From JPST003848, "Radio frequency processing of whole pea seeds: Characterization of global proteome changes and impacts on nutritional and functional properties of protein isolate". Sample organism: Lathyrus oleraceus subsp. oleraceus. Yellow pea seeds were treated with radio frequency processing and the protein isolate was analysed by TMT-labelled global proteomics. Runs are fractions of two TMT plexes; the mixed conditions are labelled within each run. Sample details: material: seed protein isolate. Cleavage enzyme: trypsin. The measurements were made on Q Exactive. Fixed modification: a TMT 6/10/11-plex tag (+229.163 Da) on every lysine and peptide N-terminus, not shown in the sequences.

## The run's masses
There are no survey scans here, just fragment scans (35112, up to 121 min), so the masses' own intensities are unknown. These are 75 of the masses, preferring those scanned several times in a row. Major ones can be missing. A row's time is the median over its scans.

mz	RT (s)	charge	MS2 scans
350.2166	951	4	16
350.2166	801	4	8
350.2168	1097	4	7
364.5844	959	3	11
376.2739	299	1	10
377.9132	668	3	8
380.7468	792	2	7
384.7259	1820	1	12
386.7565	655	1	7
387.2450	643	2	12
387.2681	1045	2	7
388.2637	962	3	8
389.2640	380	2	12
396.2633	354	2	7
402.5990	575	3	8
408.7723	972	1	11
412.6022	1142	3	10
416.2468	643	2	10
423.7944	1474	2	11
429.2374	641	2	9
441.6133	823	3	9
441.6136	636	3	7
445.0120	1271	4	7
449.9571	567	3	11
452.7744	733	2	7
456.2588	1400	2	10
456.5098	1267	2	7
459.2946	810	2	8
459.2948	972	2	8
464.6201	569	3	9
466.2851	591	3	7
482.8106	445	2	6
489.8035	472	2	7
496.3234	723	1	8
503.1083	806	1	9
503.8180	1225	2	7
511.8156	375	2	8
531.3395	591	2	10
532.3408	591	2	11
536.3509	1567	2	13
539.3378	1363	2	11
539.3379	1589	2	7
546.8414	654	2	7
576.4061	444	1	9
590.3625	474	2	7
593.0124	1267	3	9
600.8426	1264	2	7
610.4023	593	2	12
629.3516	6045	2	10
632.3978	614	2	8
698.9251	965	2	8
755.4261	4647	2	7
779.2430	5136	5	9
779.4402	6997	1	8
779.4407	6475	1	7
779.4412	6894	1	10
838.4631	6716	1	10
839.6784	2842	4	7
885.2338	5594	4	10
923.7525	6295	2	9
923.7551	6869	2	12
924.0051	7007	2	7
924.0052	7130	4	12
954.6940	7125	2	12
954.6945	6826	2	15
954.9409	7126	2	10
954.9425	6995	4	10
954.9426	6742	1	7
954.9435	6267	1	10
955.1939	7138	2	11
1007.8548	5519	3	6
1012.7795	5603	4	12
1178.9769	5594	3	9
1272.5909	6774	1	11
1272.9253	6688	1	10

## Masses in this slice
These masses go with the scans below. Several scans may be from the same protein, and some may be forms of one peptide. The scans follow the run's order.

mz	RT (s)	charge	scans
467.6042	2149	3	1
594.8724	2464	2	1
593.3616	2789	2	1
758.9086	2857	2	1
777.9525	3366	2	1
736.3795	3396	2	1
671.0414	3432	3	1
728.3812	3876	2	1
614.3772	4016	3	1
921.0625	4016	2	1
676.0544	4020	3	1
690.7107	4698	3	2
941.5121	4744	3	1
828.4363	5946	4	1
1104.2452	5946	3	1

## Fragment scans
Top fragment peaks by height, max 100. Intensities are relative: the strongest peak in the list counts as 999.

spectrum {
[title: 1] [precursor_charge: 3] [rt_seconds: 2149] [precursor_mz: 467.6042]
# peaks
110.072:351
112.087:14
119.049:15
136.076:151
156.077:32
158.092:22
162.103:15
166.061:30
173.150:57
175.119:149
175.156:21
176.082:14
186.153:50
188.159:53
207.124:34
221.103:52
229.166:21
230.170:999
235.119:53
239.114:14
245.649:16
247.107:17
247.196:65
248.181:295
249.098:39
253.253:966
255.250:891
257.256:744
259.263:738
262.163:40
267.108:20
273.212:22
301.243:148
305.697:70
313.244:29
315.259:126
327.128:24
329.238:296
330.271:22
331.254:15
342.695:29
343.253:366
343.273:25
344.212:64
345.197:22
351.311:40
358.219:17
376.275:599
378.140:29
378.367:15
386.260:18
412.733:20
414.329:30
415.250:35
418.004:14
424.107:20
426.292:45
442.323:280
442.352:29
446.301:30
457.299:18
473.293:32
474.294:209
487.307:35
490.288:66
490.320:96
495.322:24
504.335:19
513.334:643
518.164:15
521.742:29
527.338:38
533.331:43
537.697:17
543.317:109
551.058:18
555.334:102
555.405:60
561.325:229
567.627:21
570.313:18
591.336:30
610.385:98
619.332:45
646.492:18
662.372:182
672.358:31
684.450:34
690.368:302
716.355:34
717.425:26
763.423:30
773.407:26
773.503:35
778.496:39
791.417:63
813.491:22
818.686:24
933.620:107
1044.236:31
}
Marked peaks: 376.275 = y1; 513.334 = y2; 610.385 = y3; 305.697 = y3^2; 343.253 = b1; 474.294 = b2; 561.325 = b3; 690.368 = b4; 791.417 = b5; 495.322 = y2-H2O; 543.317 = b3-H2O; 672.358 = b4-H2O; 773.407 = b5-H2O; 315.259 = a1; 446.301 = a2; 533.331 = a3; 662.372 = a4; 763.423 = a5; 110.072 = immonium H; 230.170 = cleaved tag
Possible identities: {"LMSETPHK": "99%"}
Source protein: UDP-glucuronate decarboxylase (KIW84_074518, A0A9D4VSL6)

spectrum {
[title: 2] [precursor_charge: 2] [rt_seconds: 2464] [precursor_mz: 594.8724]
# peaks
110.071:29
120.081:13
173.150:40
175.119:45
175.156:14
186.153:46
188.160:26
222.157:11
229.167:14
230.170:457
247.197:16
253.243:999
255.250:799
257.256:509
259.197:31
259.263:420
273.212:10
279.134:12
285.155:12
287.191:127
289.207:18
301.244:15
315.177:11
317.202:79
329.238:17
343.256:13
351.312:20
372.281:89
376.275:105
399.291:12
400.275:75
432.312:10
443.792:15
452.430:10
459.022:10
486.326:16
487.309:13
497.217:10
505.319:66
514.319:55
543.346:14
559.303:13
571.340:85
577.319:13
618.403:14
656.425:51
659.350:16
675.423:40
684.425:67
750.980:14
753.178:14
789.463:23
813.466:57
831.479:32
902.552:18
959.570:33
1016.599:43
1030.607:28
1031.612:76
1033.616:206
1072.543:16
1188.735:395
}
Marked peaks: 376.275 = y1; 505.319 = y2; 618.403 = y3; 675.423 = y4; 789.463 = y5; 902.552 = y6; 287.191 = b1; 400.275 = b2; 514.319 = b3; 571.340 = b4; 684.425 = b5; 813.466 = b6; 487.309 = y2-H2O; 259.197 = a1; 372.281 = a2; 486.326 = a3; 543.346 = a4; 656.425 = a5; 1188.735 = prec; 230.170 = cleaved tag
Possible identities: {"GINGLEK": "90%"}
Source protein: glucose-6-phosphate 1-epimerase (KIW84_014049, A0A9D5GYM1)

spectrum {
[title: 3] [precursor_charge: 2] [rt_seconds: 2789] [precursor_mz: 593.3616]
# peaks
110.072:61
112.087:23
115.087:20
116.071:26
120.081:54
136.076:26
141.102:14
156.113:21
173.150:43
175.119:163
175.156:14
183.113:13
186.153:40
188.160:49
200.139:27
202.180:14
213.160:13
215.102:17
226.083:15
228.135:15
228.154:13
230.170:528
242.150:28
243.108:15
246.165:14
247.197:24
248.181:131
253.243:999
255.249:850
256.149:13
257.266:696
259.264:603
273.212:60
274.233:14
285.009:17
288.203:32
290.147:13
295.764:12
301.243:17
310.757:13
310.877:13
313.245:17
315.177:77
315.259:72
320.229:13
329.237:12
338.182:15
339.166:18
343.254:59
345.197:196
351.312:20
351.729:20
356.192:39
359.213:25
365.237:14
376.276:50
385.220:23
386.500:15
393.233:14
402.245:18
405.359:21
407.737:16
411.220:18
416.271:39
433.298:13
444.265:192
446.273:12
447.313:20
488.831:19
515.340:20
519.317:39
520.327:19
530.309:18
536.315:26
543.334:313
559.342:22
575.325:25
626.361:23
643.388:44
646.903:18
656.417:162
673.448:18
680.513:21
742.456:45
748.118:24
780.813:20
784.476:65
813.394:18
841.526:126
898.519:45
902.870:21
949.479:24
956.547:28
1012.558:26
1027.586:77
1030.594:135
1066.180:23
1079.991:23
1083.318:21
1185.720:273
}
Marked peaks: 175.119 = y1; 288.203 = y2; 402.245 = y3; 530.309 = y4; 643.388 = y5; 742.456 = y6; 841.526 = y7; 345.197 = b1; 444.265 = b2; 543.334 = b3; 656.417 = b4; 784.476 = b5; 898.519 = b6; 385.220 = y3-NH3; 626.361 = y5-NH3; 416.271 = a2; 515.340 = a3; 1185.720 = prec; 356.192 = internal-LQN; 112.087 = immonium R-NH3; 230.170 = cleaved tag
Possible identities: {"DVVLQNLR": "99%"}
Source protein: Vacuolar-sorting receptor 1 (KIW84_033920, A0A9D4Y2M1)

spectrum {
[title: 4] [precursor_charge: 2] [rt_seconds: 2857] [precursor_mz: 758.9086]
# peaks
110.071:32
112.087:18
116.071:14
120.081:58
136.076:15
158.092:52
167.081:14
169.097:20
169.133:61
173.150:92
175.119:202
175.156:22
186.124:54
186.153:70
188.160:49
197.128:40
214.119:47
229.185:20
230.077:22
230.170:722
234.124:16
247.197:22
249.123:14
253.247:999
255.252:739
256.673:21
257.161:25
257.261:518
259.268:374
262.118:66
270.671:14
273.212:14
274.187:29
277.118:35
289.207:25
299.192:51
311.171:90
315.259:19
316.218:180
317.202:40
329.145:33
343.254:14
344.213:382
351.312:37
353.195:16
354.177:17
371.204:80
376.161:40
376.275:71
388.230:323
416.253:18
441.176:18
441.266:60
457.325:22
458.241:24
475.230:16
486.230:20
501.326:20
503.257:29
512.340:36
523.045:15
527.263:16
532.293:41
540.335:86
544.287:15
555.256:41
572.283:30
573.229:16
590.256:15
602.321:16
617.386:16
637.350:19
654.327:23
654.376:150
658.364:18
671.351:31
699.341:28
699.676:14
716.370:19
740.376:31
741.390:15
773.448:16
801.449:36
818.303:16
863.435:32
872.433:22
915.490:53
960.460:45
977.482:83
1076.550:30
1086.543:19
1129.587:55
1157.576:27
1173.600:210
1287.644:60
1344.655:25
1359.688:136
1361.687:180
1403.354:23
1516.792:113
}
Marked peaks: 175.119 = y1; 274.187 = y2; 388.230 = y3; 503.257 = y4; 602.321 = y5; 716.370 = y6; 863.435 = y7; 977.482 = y8; 1076.550 = y9; 1173.600 = y10; 344.213 = b1; 441.266 = b2; 540.335 = b3; 654.376 = b4; 801.449 = b5; 915.490 = b6; 1129.587 = b8; 158.092 = y1-NH3; 257.161 = y2-NH3; 371.204 = y3-NH3; 486.230 = y4-NH3; 699.341 = y6-NH3; 960.460 = y8-NH3; 637.350 = b4-NH3; 316.218 = a1; 512.340 = a3; 773.448 = a5; 311.171 = internal-PVN; 329.145 = internal-NVD; 376.161 = internal-NFN; 458.241 = internal-PVNF; 475.230 = internal-VNFN; 572.283 = internal-PVNFN; 671.351 = internal-PVNFNV; 112.087 = immonium R-NH3; 120.081 = immonium F; 230.170 = cleaved tag
Possible identities: {"NPVNFNVDNVR": "99%"}
Source protein: CCT-theta (KIW84_061193, A0A9D4W3Q5)

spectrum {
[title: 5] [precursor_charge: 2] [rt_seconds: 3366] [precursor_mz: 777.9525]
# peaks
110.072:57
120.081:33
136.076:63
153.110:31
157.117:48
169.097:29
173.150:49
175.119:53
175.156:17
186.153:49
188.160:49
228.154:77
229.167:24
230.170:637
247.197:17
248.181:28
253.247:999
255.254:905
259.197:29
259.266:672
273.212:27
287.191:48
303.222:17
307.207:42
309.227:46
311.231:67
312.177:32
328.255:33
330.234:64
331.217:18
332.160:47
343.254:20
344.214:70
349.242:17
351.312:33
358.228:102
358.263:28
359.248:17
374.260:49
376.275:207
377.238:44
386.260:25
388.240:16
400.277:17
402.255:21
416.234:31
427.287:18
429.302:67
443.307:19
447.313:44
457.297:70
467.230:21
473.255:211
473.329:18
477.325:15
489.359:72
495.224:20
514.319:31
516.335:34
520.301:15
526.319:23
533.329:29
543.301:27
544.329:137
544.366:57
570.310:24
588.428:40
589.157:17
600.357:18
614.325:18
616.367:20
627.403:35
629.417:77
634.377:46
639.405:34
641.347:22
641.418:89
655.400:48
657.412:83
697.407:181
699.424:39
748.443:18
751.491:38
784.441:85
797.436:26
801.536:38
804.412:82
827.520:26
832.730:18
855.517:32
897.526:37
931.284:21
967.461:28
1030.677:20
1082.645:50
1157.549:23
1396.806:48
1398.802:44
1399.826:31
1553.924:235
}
Marked peaks: 376.275 = y1; 489.359 = y2; 588.428 = y3; 751.491 = y4; 1082.645 = y7; 358.228 = b1; 473.255 = b2; 570.310 = b3; 641.347 = b4; 804.412 = b5; 358.263 = y1-H2O; 359.248 = y1-NH3; 897.526 = y5-NH3; 330.234 = a1; 136.076 = immonium Y; 230.170 = cleaved tag
Possible identities: {"QDPAYYVLK": "90%"}
Source protein: UDP-glucuronate decarboxylase (KIW84_074518, A0A9D4VSL6)

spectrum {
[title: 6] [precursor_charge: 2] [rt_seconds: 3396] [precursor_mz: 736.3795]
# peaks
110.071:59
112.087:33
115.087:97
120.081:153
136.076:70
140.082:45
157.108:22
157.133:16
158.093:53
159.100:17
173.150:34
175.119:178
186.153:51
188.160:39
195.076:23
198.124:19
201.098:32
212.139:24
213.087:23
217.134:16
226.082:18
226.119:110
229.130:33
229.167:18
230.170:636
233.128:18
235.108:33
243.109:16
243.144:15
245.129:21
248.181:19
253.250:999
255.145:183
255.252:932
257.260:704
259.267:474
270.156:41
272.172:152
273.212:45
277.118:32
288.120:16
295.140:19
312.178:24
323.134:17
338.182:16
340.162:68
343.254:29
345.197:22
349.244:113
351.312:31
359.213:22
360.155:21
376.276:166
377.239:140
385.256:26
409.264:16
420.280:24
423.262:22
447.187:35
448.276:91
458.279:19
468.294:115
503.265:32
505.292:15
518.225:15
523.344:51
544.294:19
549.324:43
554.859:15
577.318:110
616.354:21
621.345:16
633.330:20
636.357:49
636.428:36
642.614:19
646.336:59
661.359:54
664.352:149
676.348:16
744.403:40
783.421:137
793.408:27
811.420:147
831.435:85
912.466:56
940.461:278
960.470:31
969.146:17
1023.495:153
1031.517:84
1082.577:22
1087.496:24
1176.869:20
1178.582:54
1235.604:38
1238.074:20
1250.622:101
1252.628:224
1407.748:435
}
Marked peaks: 175.119 = y1; 272.172 = y2; 385.256 = y3; 377.239 = b1; 448.276 = b2; 577.318 = b3; 664.352 = b4; 811.420 = b5; 940.461 = b6; 1087.496 = b7; 157.108 = y1-H2O; 158.093 = y1-NH3; 255.145 = y2-NH3; 468.294 = y4-CH4SO; 744.403 = y6-CH4SO; 831.435 = y7-CH4SO; 1031.517 = y9-CH4SO; 646.336 = b4-H2O; 793.408 = b5-H2O; 1023.495 = b7-CH4SO; 349.244 = a1; 420.280 = a2; 549.324 = a3; 636.357 = a4; 783.421 = a5; 912.466 = a6; 288.120 = internal-AES; 112.087 = immonium R-NH3; 120.081 = immonium F; 230.170 = cleaved tag
Possible identities: {"FAESFEM(ox)IPR": "99%"}
Source protein: CCT-theta (KIW84_061193, A0A9D4W3Q5)

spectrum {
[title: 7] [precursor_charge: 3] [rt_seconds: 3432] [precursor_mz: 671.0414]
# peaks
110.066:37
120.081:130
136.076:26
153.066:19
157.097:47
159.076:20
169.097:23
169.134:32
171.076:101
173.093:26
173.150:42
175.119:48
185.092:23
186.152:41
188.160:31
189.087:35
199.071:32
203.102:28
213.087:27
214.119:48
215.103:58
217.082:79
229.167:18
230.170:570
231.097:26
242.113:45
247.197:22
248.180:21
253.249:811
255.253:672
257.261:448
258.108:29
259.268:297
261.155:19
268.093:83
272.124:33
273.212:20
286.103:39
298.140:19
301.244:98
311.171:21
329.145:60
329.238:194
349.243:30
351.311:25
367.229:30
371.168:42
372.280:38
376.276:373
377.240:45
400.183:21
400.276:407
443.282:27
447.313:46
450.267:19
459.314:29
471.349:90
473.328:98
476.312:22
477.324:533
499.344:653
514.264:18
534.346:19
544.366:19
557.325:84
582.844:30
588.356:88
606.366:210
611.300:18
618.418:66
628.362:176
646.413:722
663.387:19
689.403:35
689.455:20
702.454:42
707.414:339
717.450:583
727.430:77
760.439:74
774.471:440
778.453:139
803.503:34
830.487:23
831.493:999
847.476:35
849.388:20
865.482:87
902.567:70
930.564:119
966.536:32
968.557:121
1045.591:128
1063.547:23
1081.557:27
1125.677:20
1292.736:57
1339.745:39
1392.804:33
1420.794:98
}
Marked peaks: 376.276 = y1; 477.324 = y2; 606.366 = y3; 707.414 = y4; 778.453 = y5; 865.482 = y6; 966.536 = y7; 1081.557 = y8; 329.238 = b1; 400.276 = b2; 499.344 = b3; 646.413 = b4; 717.450 = b5; 774.471 = b6; 831.493 = b7; 930.564 = b8; 1045.591 = b9; 459.314 = y2-H2O; 588.356 = y3-H2O; 689.403 = y4-H2O; 760.439 = y5-H2O; 847.476 = y6-H2O; 1063.547 = y8-H2O; 301.244 = a1; 372.280 = a2; 471.349 = a3; 618.418 = a4; 689.455 = a5; 803.503 = a7; 902.567 = a8; 157.097 = internal-GV; 159.076 = internal-SA; 171.076 = internal-TS-H2O; 173.093 = internal-AT; 189.087 = internal-TS; 199.071 = internal-DT-H2O; 203.102 = internal-TE-CO; 213.087 = internal-TE-H2O; 214.119 = internal-GGV; 215.103 = internal-VD; 217.082 = internal-DT; 231.097 = internal-TE; 272.124 = internal-GVD; 329.145 = internal-GGVD; 120.081 = immonium F; 230.170 = cleaved tag
Possible identities: {"VAVFAGGVDTSATETK": "99%"}
Source protein: CCT-theta (KIW84_061193, A0A9D4W3Q5)

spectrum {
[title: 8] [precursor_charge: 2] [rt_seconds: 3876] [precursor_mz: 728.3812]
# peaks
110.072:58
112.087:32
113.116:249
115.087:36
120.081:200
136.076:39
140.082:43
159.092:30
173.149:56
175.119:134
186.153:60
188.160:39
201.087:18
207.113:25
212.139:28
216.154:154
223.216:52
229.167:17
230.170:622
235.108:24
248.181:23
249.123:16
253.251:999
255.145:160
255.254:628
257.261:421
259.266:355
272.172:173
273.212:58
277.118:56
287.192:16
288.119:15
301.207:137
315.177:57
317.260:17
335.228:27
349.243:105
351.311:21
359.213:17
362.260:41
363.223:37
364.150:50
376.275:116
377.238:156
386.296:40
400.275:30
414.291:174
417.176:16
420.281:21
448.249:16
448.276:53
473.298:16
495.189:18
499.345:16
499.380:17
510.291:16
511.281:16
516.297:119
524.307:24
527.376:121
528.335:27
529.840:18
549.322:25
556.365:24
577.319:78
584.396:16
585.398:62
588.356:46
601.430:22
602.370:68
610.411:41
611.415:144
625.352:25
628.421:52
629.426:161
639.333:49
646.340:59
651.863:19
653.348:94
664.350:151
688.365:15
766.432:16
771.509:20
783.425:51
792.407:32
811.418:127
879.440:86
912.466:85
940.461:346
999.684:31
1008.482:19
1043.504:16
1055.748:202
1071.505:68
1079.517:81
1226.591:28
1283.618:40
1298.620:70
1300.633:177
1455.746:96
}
Relative to scan 6, the neutral mass is about 16.00 Da lighter. The peaks in common include scan 6's b1, b2, b3, b4, b5, b6, y1 and y2. Shifted by that mass: that scan's b7 to 1071.505.
Marked peaks: 175.119 = y1; 272.172 = y2; 516.297 = y4; 792.407 = y6; 879.440 = y7; 1008.482 = y8; 1079.517 = y9; 377.238 = b1; 448.276 = b2; 577.319 = b3; 664.350 = b4; 811.418 = b5; 940.461 = b6; 1071.505 = b7; 255.145 = y2-NH3; 646.340 = b4-H2O; 349.243 = a1; 420.281 = a2; 549.322 = a3; 783.425 = a5; 912.466 = a6; 1043.504 = a7; 1455.746 = prec; 288.119 = internal-AES; 364.150 = internal-ESF; 495.189 = internal-SFEM; 112.087 = immonium R-NH3; 120.081 = immonium F; 230.170 = cleaved tag
Possible identities: {"FAESFEMIPR": "99%"}
Source protein: CCT-theta (KIW84_061193, A0A9D4W3Q5)

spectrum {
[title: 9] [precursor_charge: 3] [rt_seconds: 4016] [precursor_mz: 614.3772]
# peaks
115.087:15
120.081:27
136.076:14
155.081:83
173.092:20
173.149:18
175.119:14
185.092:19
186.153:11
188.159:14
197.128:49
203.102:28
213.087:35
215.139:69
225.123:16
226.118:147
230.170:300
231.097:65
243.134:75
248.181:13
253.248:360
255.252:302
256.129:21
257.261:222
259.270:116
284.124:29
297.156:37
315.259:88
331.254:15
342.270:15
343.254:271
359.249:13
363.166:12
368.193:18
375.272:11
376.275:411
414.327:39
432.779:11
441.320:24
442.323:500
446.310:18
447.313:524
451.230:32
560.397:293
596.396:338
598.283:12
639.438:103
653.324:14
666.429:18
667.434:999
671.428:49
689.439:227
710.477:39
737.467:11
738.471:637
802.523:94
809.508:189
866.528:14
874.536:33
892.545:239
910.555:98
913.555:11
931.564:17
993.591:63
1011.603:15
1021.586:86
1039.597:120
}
Marked peaks: 376.275 = y1; 447.313 = y2; 560.397 = y3; 689.439 = y4; 802.523 = y5; 931.564 = y6; 343.254 = b1; 442.323 = b2; 596.396 = b4; 667.434 = b5; 738.471 = b6; 809.508 = b7; 910.555 = b8; 1039.597 = b9; 359.249 = y1-NH3; 671.428 = y4-H2O; 913.555 = y6-H2O; 892.545 = b8-H2O; 1021.586 = b9-H2O; 315.259 = a1; 414.327 = a2; 639.438 = a5; 710.477 = a6; 1011.603 = a9; 155.081 = internal-PG; 173.092 = internal-AT; 197.128 = internal-VP; 203.102 = internal-TE-CO; 213.087 = internal-TE-H2O; 215.139 = internal-EI-CO; 225.123 = internal-EI-H2O; 226.118 = internal-PGA; 231.097 = internal-TE; 243.134 = internal-EI; 297.156 = internal-PGAA; 368.193 = internal-PGAAA; 230.170 = cleaved tag
Possible identities: {"IVPGAAATEIELAK": "99%"}
Source protein: CCT-theta (KIW84_061193, A0A9D4W3Q5)

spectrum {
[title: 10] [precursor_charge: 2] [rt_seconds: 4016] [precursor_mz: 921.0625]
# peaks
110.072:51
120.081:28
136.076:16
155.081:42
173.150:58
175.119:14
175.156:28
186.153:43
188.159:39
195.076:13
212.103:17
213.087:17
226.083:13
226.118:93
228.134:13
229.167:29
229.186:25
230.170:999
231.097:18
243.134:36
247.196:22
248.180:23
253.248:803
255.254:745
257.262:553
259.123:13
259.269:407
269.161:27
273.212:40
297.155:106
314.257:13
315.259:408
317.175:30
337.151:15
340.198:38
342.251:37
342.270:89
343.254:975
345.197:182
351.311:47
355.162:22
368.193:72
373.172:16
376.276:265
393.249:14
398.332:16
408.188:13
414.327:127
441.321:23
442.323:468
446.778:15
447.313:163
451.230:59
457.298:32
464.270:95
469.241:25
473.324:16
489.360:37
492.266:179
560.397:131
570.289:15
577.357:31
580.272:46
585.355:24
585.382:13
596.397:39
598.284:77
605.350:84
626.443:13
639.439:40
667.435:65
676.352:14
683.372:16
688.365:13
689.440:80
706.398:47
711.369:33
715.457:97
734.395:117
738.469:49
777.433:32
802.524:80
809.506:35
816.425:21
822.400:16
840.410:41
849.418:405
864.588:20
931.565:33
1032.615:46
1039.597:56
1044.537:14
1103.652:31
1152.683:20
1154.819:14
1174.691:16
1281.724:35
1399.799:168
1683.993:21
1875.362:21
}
The same neutral mass as scan 9, in a different charge state and at about the same time. The peaks in common include that scan's b7, b9, y1, y2, y3, y4, y5 and y6.
Marked peaks: 376.276 = y1; 447.313 = y2; 560.397 = y3; 689.440 = y4; 802.524 = y5; 931.565 = y6; 1032.615 = y7; 1103.652 = y8; 1174.691 = y9; 1399.799 = y12; 343.254 = b1; 442.323 = b2; 596.397 = b4; 667.435 = b5; 738.469 = b6; 809.506 = b7; 1039.597 = b9; 1152.683 = b10; 1281.724 = b11; 315.259 = a1; 414.327 = a2; 639.439 = a5; 226.118 = internal-PGA; 297.155 = internal-PGAA; 368.193 = internal-PGAAA; 373.172 = internal-AATE; 469.241 = internal-PGAAAT; 230.170 = cleaved tag
Possible identities: {"IVPGAAATEIELAK": "99%"}
Source protein: CCT-theta (KIW84_061193, A0A9D4W3Q5)

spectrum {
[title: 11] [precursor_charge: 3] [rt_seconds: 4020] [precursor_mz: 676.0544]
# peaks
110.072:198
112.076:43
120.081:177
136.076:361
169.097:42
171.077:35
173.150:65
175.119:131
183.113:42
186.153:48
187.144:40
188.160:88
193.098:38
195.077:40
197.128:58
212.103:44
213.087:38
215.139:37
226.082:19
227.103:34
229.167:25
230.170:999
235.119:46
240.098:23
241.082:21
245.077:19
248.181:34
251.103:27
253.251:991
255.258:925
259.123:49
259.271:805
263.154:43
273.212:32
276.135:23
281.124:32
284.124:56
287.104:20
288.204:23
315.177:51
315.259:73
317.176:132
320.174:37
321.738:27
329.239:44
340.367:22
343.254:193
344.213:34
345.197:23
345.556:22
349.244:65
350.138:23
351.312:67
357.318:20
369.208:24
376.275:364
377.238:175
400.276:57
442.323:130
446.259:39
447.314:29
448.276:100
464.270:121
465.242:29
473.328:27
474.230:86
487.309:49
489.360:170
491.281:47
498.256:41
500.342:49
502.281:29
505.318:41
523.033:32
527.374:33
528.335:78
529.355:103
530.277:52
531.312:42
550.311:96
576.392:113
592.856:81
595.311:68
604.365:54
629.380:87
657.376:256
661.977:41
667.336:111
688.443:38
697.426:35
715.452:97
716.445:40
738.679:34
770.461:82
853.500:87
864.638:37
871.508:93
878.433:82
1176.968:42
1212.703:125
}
Marked peaks: 376.275 = y1; 489.360 = y2; 576.392 = y3; 343.254 = b1; 400.276 = b2; 528.335 = b3; 657.376 = b4; 770.461 = b5; 871.508 = b6; 853.500 = b6-H2O; 315.259 = a1; 500.342 = a3; 629.380 = a4; 136.076 = immonium Y; 230.170 = cleaved tag
Possible identities: {"LGQEITISTDYSLK": "98%"}
Source protein: Pyruvate kinase (KIW84_073431, A0A9D4VQ02)

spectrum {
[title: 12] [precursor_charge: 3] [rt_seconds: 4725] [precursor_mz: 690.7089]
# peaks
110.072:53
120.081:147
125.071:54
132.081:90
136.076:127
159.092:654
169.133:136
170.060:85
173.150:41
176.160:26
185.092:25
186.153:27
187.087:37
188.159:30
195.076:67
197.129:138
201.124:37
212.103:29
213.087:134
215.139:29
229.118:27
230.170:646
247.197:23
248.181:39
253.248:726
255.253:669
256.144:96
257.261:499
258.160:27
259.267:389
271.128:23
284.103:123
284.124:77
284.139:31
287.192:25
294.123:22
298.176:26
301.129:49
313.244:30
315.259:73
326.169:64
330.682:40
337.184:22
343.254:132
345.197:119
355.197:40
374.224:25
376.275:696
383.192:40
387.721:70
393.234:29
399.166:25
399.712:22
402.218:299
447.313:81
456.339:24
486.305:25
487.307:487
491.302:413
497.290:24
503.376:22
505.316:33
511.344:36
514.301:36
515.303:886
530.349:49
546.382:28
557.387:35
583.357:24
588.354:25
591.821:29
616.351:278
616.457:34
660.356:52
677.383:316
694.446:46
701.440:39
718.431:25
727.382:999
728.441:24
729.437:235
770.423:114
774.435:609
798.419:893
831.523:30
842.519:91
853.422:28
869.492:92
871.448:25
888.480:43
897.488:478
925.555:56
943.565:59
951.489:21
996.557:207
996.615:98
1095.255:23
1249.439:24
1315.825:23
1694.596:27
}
Marked peaks: 376.275 = y1; 491.302 = y2; 677.383 = y3; 774.435 = y4; 387.721 = y4^2; 888.480 = y5; 345.197 = b1; 402.218 = b2; 515.303 = b3; 727.382 = b5; 798.419 = b6; 897.488 = b7; 996.557 = b8; 660.356 = y3-NH3; 330.682 = y3-NH3^2; 871.448 = y5-NH3; 497.290 = b3-H2O; 374.224 = a2; 487.307 = a3; 770.423 = a6; 869.492 = a7; 185.092 = internal-PD-CO; 212.103 = internal-NP; 213.087 = internal-PD; 256.144 = internal-PW-CO; 284.124 = internal-PDA; 284.139 = internal-PW; 301.129 = internal-WN; 326.169 = internal-IPD; 383.192 = internal-GIPD; 399.166 = internal-PWD; 159.092 = immonium W; 230.170 = cleaved tag
Possible identities: {"DGIPDAVVWNPWDK": "90%", "DGLPDAVVWNPWDK": "10%"}
Source protein: glucose-6-phosphate 1-epimerase (KIW84_014049, A0A9D5GYM1)

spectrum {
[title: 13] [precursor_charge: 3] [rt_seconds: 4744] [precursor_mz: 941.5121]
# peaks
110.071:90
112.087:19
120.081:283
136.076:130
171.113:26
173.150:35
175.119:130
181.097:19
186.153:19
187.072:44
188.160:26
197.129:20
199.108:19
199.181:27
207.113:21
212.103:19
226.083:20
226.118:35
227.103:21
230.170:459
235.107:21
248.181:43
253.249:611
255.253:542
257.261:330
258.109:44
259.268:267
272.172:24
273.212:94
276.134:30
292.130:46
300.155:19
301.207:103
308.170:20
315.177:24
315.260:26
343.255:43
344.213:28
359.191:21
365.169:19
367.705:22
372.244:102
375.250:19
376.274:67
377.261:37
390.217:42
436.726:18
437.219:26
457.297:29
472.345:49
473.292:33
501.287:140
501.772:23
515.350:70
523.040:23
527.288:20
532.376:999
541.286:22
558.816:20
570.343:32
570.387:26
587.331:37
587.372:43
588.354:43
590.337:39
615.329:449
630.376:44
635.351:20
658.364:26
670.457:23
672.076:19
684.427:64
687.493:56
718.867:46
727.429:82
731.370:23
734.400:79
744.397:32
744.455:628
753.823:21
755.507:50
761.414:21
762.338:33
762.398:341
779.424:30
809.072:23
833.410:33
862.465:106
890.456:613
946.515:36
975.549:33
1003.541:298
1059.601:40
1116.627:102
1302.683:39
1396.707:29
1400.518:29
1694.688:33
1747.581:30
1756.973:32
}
Marked peaks: 175.119 = y1; 532.376 = y2; 744.455 = y4; 946.515 = y6; 1059.601 = y7; 301.207 = b1; 372.244 = b2; 501.287 = b3; 615.329 = b4; 762.398 = b5; 890.456 = b6; 1003.541 = b7; 1116.627 = b8; 1302.683 = b10; 515.350 = y2-NH3; 630.376 = y3-NH3; 727.429 = y4-NH3; 635.351 = y9-NH3^2; 273.212 = a1; 473.292 = a3; 587.331 = a4; 734.400 = a5; 862.465 = a6; 975.549 = a7; 171.113 = internal-LG; 187.072 = internal-GE; 207.113 = internal-AY-CO; 235.107 = internal-AY; 258.109 = internal-GEA; 276.134 = internal-FQ; 292.130 = internal-YQ; 300.155 = internal-LGE; 570.343 = internal-PDK; 112.087 = immonium R-NH3; 120.081 = immonium F; 136.076 = immonium Y; 230.170 = cleaved tag
Possible identities: {"AAENFQLLGEAYQVLSDPDKR": "99%"}
Source protein: J domain-containing protein (KIW84_044909, A0A9D5ATJ2)

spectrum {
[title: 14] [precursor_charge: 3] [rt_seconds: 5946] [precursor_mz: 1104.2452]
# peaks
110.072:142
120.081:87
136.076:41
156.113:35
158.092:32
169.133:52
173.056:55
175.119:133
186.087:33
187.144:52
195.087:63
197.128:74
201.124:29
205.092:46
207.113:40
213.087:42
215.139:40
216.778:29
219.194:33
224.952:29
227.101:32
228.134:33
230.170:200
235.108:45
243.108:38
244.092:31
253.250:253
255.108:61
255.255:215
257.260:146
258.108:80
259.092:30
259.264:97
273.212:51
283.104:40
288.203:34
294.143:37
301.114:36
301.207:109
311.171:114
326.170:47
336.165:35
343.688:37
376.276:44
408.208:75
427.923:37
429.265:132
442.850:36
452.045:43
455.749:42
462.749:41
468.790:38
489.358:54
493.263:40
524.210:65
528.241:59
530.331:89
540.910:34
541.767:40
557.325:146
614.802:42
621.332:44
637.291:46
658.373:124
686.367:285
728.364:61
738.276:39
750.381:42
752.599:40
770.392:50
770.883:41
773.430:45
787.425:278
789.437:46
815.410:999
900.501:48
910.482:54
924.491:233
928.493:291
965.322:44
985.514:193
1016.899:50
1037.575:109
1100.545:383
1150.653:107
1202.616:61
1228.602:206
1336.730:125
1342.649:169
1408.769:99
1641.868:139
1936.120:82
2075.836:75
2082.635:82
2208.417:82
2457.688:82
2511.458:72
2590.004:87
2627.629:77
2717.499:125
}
Marked peaks: 175.119 = y1; 288.203 = y2; 530.331 = y4; 787.425 = y7; 924.491 = y8; 462.749 = y8^2; 1037.575 = y9; 1150.653 = y10; 1336.730 = y12; 1641.868 = y15; 301.207 = b1; 429.265 = b2; 557.325 = b3; 686.367 = b4; 815.410 = b5; 928.493 = b6; 985.514 = b7; 1100.545 = b8; 1228.602 = b10; 1342.649 = b11; 158.092 = y1-NH3; 910.482 = b6-H2O; 273.212 = a1; 658.373 = a4; 900.501 = a6; 173.056 = internal-GD; 186.087 = internal-AN; 187.144 = internal-LT-CO; 195.087 = internal-HG; 197.128 = internal-LT-H2O; 201.124 = internal-IS; 207.113 = internal-SF-CO; 215.139 = internal-LT; 228.134 = internal-NL; 235.108 = internal-SF; 243.108 = internal-GAN; 244.092 = internal-DGA; 258.108 = internal-QE; 259.092 = internal-EE; 301.114 = internal-GDGA; 110.072 = immonium H; 120.081 = immonium F; 230.170 = cleaved tag
Possible identities: {"AQQEEIGDGANLTISFAGELLHGAEELIR": "99%"}
Source protein: CCT-theta (KIW84_061193, A0A9D4W3Q5)

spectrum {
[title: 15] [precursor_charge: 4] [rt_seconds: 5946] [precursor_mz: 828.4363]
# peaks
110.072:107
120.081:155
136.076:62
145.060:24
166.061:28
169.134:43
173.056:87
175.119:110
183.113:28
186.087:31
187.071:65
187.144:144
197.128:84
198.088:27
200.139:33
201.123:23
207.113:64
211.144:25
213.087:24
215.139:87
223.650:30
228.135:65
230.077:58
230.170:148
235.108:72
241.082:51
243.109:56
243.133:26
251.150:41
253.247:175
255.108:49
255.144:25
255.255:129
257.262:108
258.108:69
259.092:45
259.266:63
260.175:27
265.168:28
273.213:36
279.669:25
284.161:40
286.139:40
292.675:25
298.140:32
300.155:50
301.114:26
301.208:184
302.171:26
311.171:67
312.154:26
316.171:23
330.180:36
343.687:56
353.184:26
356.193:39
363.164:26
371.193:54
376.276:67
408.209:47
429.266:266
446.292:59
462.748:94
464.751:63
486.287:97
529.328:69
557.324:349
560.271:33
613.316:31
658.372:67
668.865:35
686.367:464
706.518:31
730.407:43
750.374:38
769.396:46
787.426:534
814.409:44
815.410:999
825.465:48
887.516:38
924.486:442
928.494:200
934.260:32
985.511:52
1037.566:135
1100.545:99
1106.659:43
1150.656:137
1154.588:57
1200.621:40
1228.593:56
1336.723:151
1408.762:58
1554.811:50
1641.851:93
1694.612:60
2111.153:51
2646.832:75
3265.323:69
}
Same neutral mass as scan 14, in a different charge state and at about the same time. The peaks in common include that scan's y1, y7, y8, y8^2, y9, y10, y12 and y15.
Marked peaks: 175.119 = y1; 730.407 = y6; 787.426 = y7; 924.486 = y8; 462.748 = y8^2; 1037.566 = y9; 1150.656 = y10; 1336.723 = y12; 668.865 = y12^2; 1554.811 = y14; 1641.851 = y15; 301.208 = b1; 429.266 = b2; 557.324 = b3; 686.367 = b4; 815.410 = b5; 928.494 = b6; 985.511 = b7; 1100.545 = b8; 1228.593 = b10; 769.396 = y14-NH3^2; 1154.588 = y22-H2O^2; 273.213 = a1; 529.328 = a3; 658.372 = a4; 145.060 = internal-GD-CO; 173.056 = internal-GD; 183.113 = internal-IS-H2O; 186.087 = internal-AN; 187.071 = internal-GE; 187.144 = internal-LT-CO; 197.128 = internal-LT-H2O; 200.139 = internal-NL-CO; 201.123 = internal-IS; 207.113 = internal-SF-CO; 215.139 = internal-LT; 228.135 = internal-NL; 230.077 = internal-GDG; 235.108 = internal-SF; 241.082 = internal-EE-H2O; 243.109 = internal-GAN; 243.133 = internal-EI; 251.150 = internal-LH; 258.108 = internal-QE; 259.092 = internal-EE; 284.161 = internal-TIS-H2O; 286.139 = internal-IGD; 300.155 = internal-EIG; 301.114 = internal-GDGA; 302.171 = internal-TIS; 356.193 = internal-GANL; 363.164 = internal-SFAG; 371.193 = internal-AGEL; 110.072 = immonium H; 120.081 = immonium F; 230.170 = cleaved tag
Possible identities: {"AQQEEIGDGANLTISFAGELLHGAEELIR": "99%"}
Source protein: CCT-theta (KIW84_061193, A0A9D4W3Q5)

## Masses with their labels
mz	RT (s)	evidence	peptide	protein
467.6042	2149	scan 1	LMSETPHK	UDP-glucuronate decarboxylase (A0A9D4VSL6)
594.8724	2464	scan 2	GINGLEK	glucose-6-phosphate 1-epimerase (A0A9D5GYM1)
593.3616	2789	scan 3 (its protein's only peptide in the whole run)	DVVLQNLR	Vacuolar-sorting receptor 1 (A0A9D4Y2M1) (rests on one peptide)
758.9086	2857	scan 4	NPVNFNVDNVR	CCT-theta (A0A9D4W3Q5)
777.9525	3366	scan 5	QDPAYYVLK	UDP-glucuronate decarboxylase (A0A9D4VSL6)
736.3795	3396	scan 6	FAESFEM(ox)IPR	CCT-theta (A0A9D4W3Q5)
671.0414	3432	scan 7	VAVFAGGVDTSATETK	CCT-theta (A0A9D4W3Q5)
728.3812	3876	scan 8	FAESFEMIPR	CCT-theta (A0A9D4W3Q5)
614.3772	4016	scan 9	IVPGAAATEIELAK	CCT-theta (A0A9D4W3Q5)
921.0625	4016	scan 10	IVPGAAATEIELAK	CCT-theta (A0A9D4W3Q5)
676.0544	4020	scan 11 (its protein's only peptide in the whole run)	LGQEITISTDYSLK	Pyruvate kinase (A0A9D4VQ02) (rests on one peptide)
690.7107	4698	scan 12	DGIPDAVVWNPWDK	glucose-6-phosphate 1-epimerase (A0A9D5GYM1)
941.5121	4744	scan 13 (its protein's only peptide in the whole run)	AAENFQLLGEAYQVLSDPDKR	J domain-containing protein (A0A9D5ATJ2) (rests on one peptide)
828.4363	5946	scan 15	AQQEEIGDGANLTISFAGELLHGAEELIR	CCT-theta (A0A9D4W3Q5)
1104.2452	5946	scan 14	AQQEEIGDGANLTISFAGELLHGAEELIR	CCT-theta (A0A9D4W3Q5)

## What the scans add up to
- Scans 1 and 5: 2 peptides of UDP-glucuronate decarboxylase (KIW84_074518, A0A9D4VSL6). These scans cover residues 38-45 and 160-168 of its 390 residues.
- Scans 2 and 12: 2 peptides of glucose-6-phosphate 1-epimerase (KIW84_014049, A0A9D5GYM1). These scans cover residues 22-28 and 247-260 of its 323 residues.
- Scans 4, 6, 7, 8, 9, 10, 14 and 15: 5 peptides of CCT-theta (KIW84_061193, A0A9D4W3Q5). These scans cover residues 93-121, 197-207, 243-258, 412-425 and 445-454 of its 547 residues.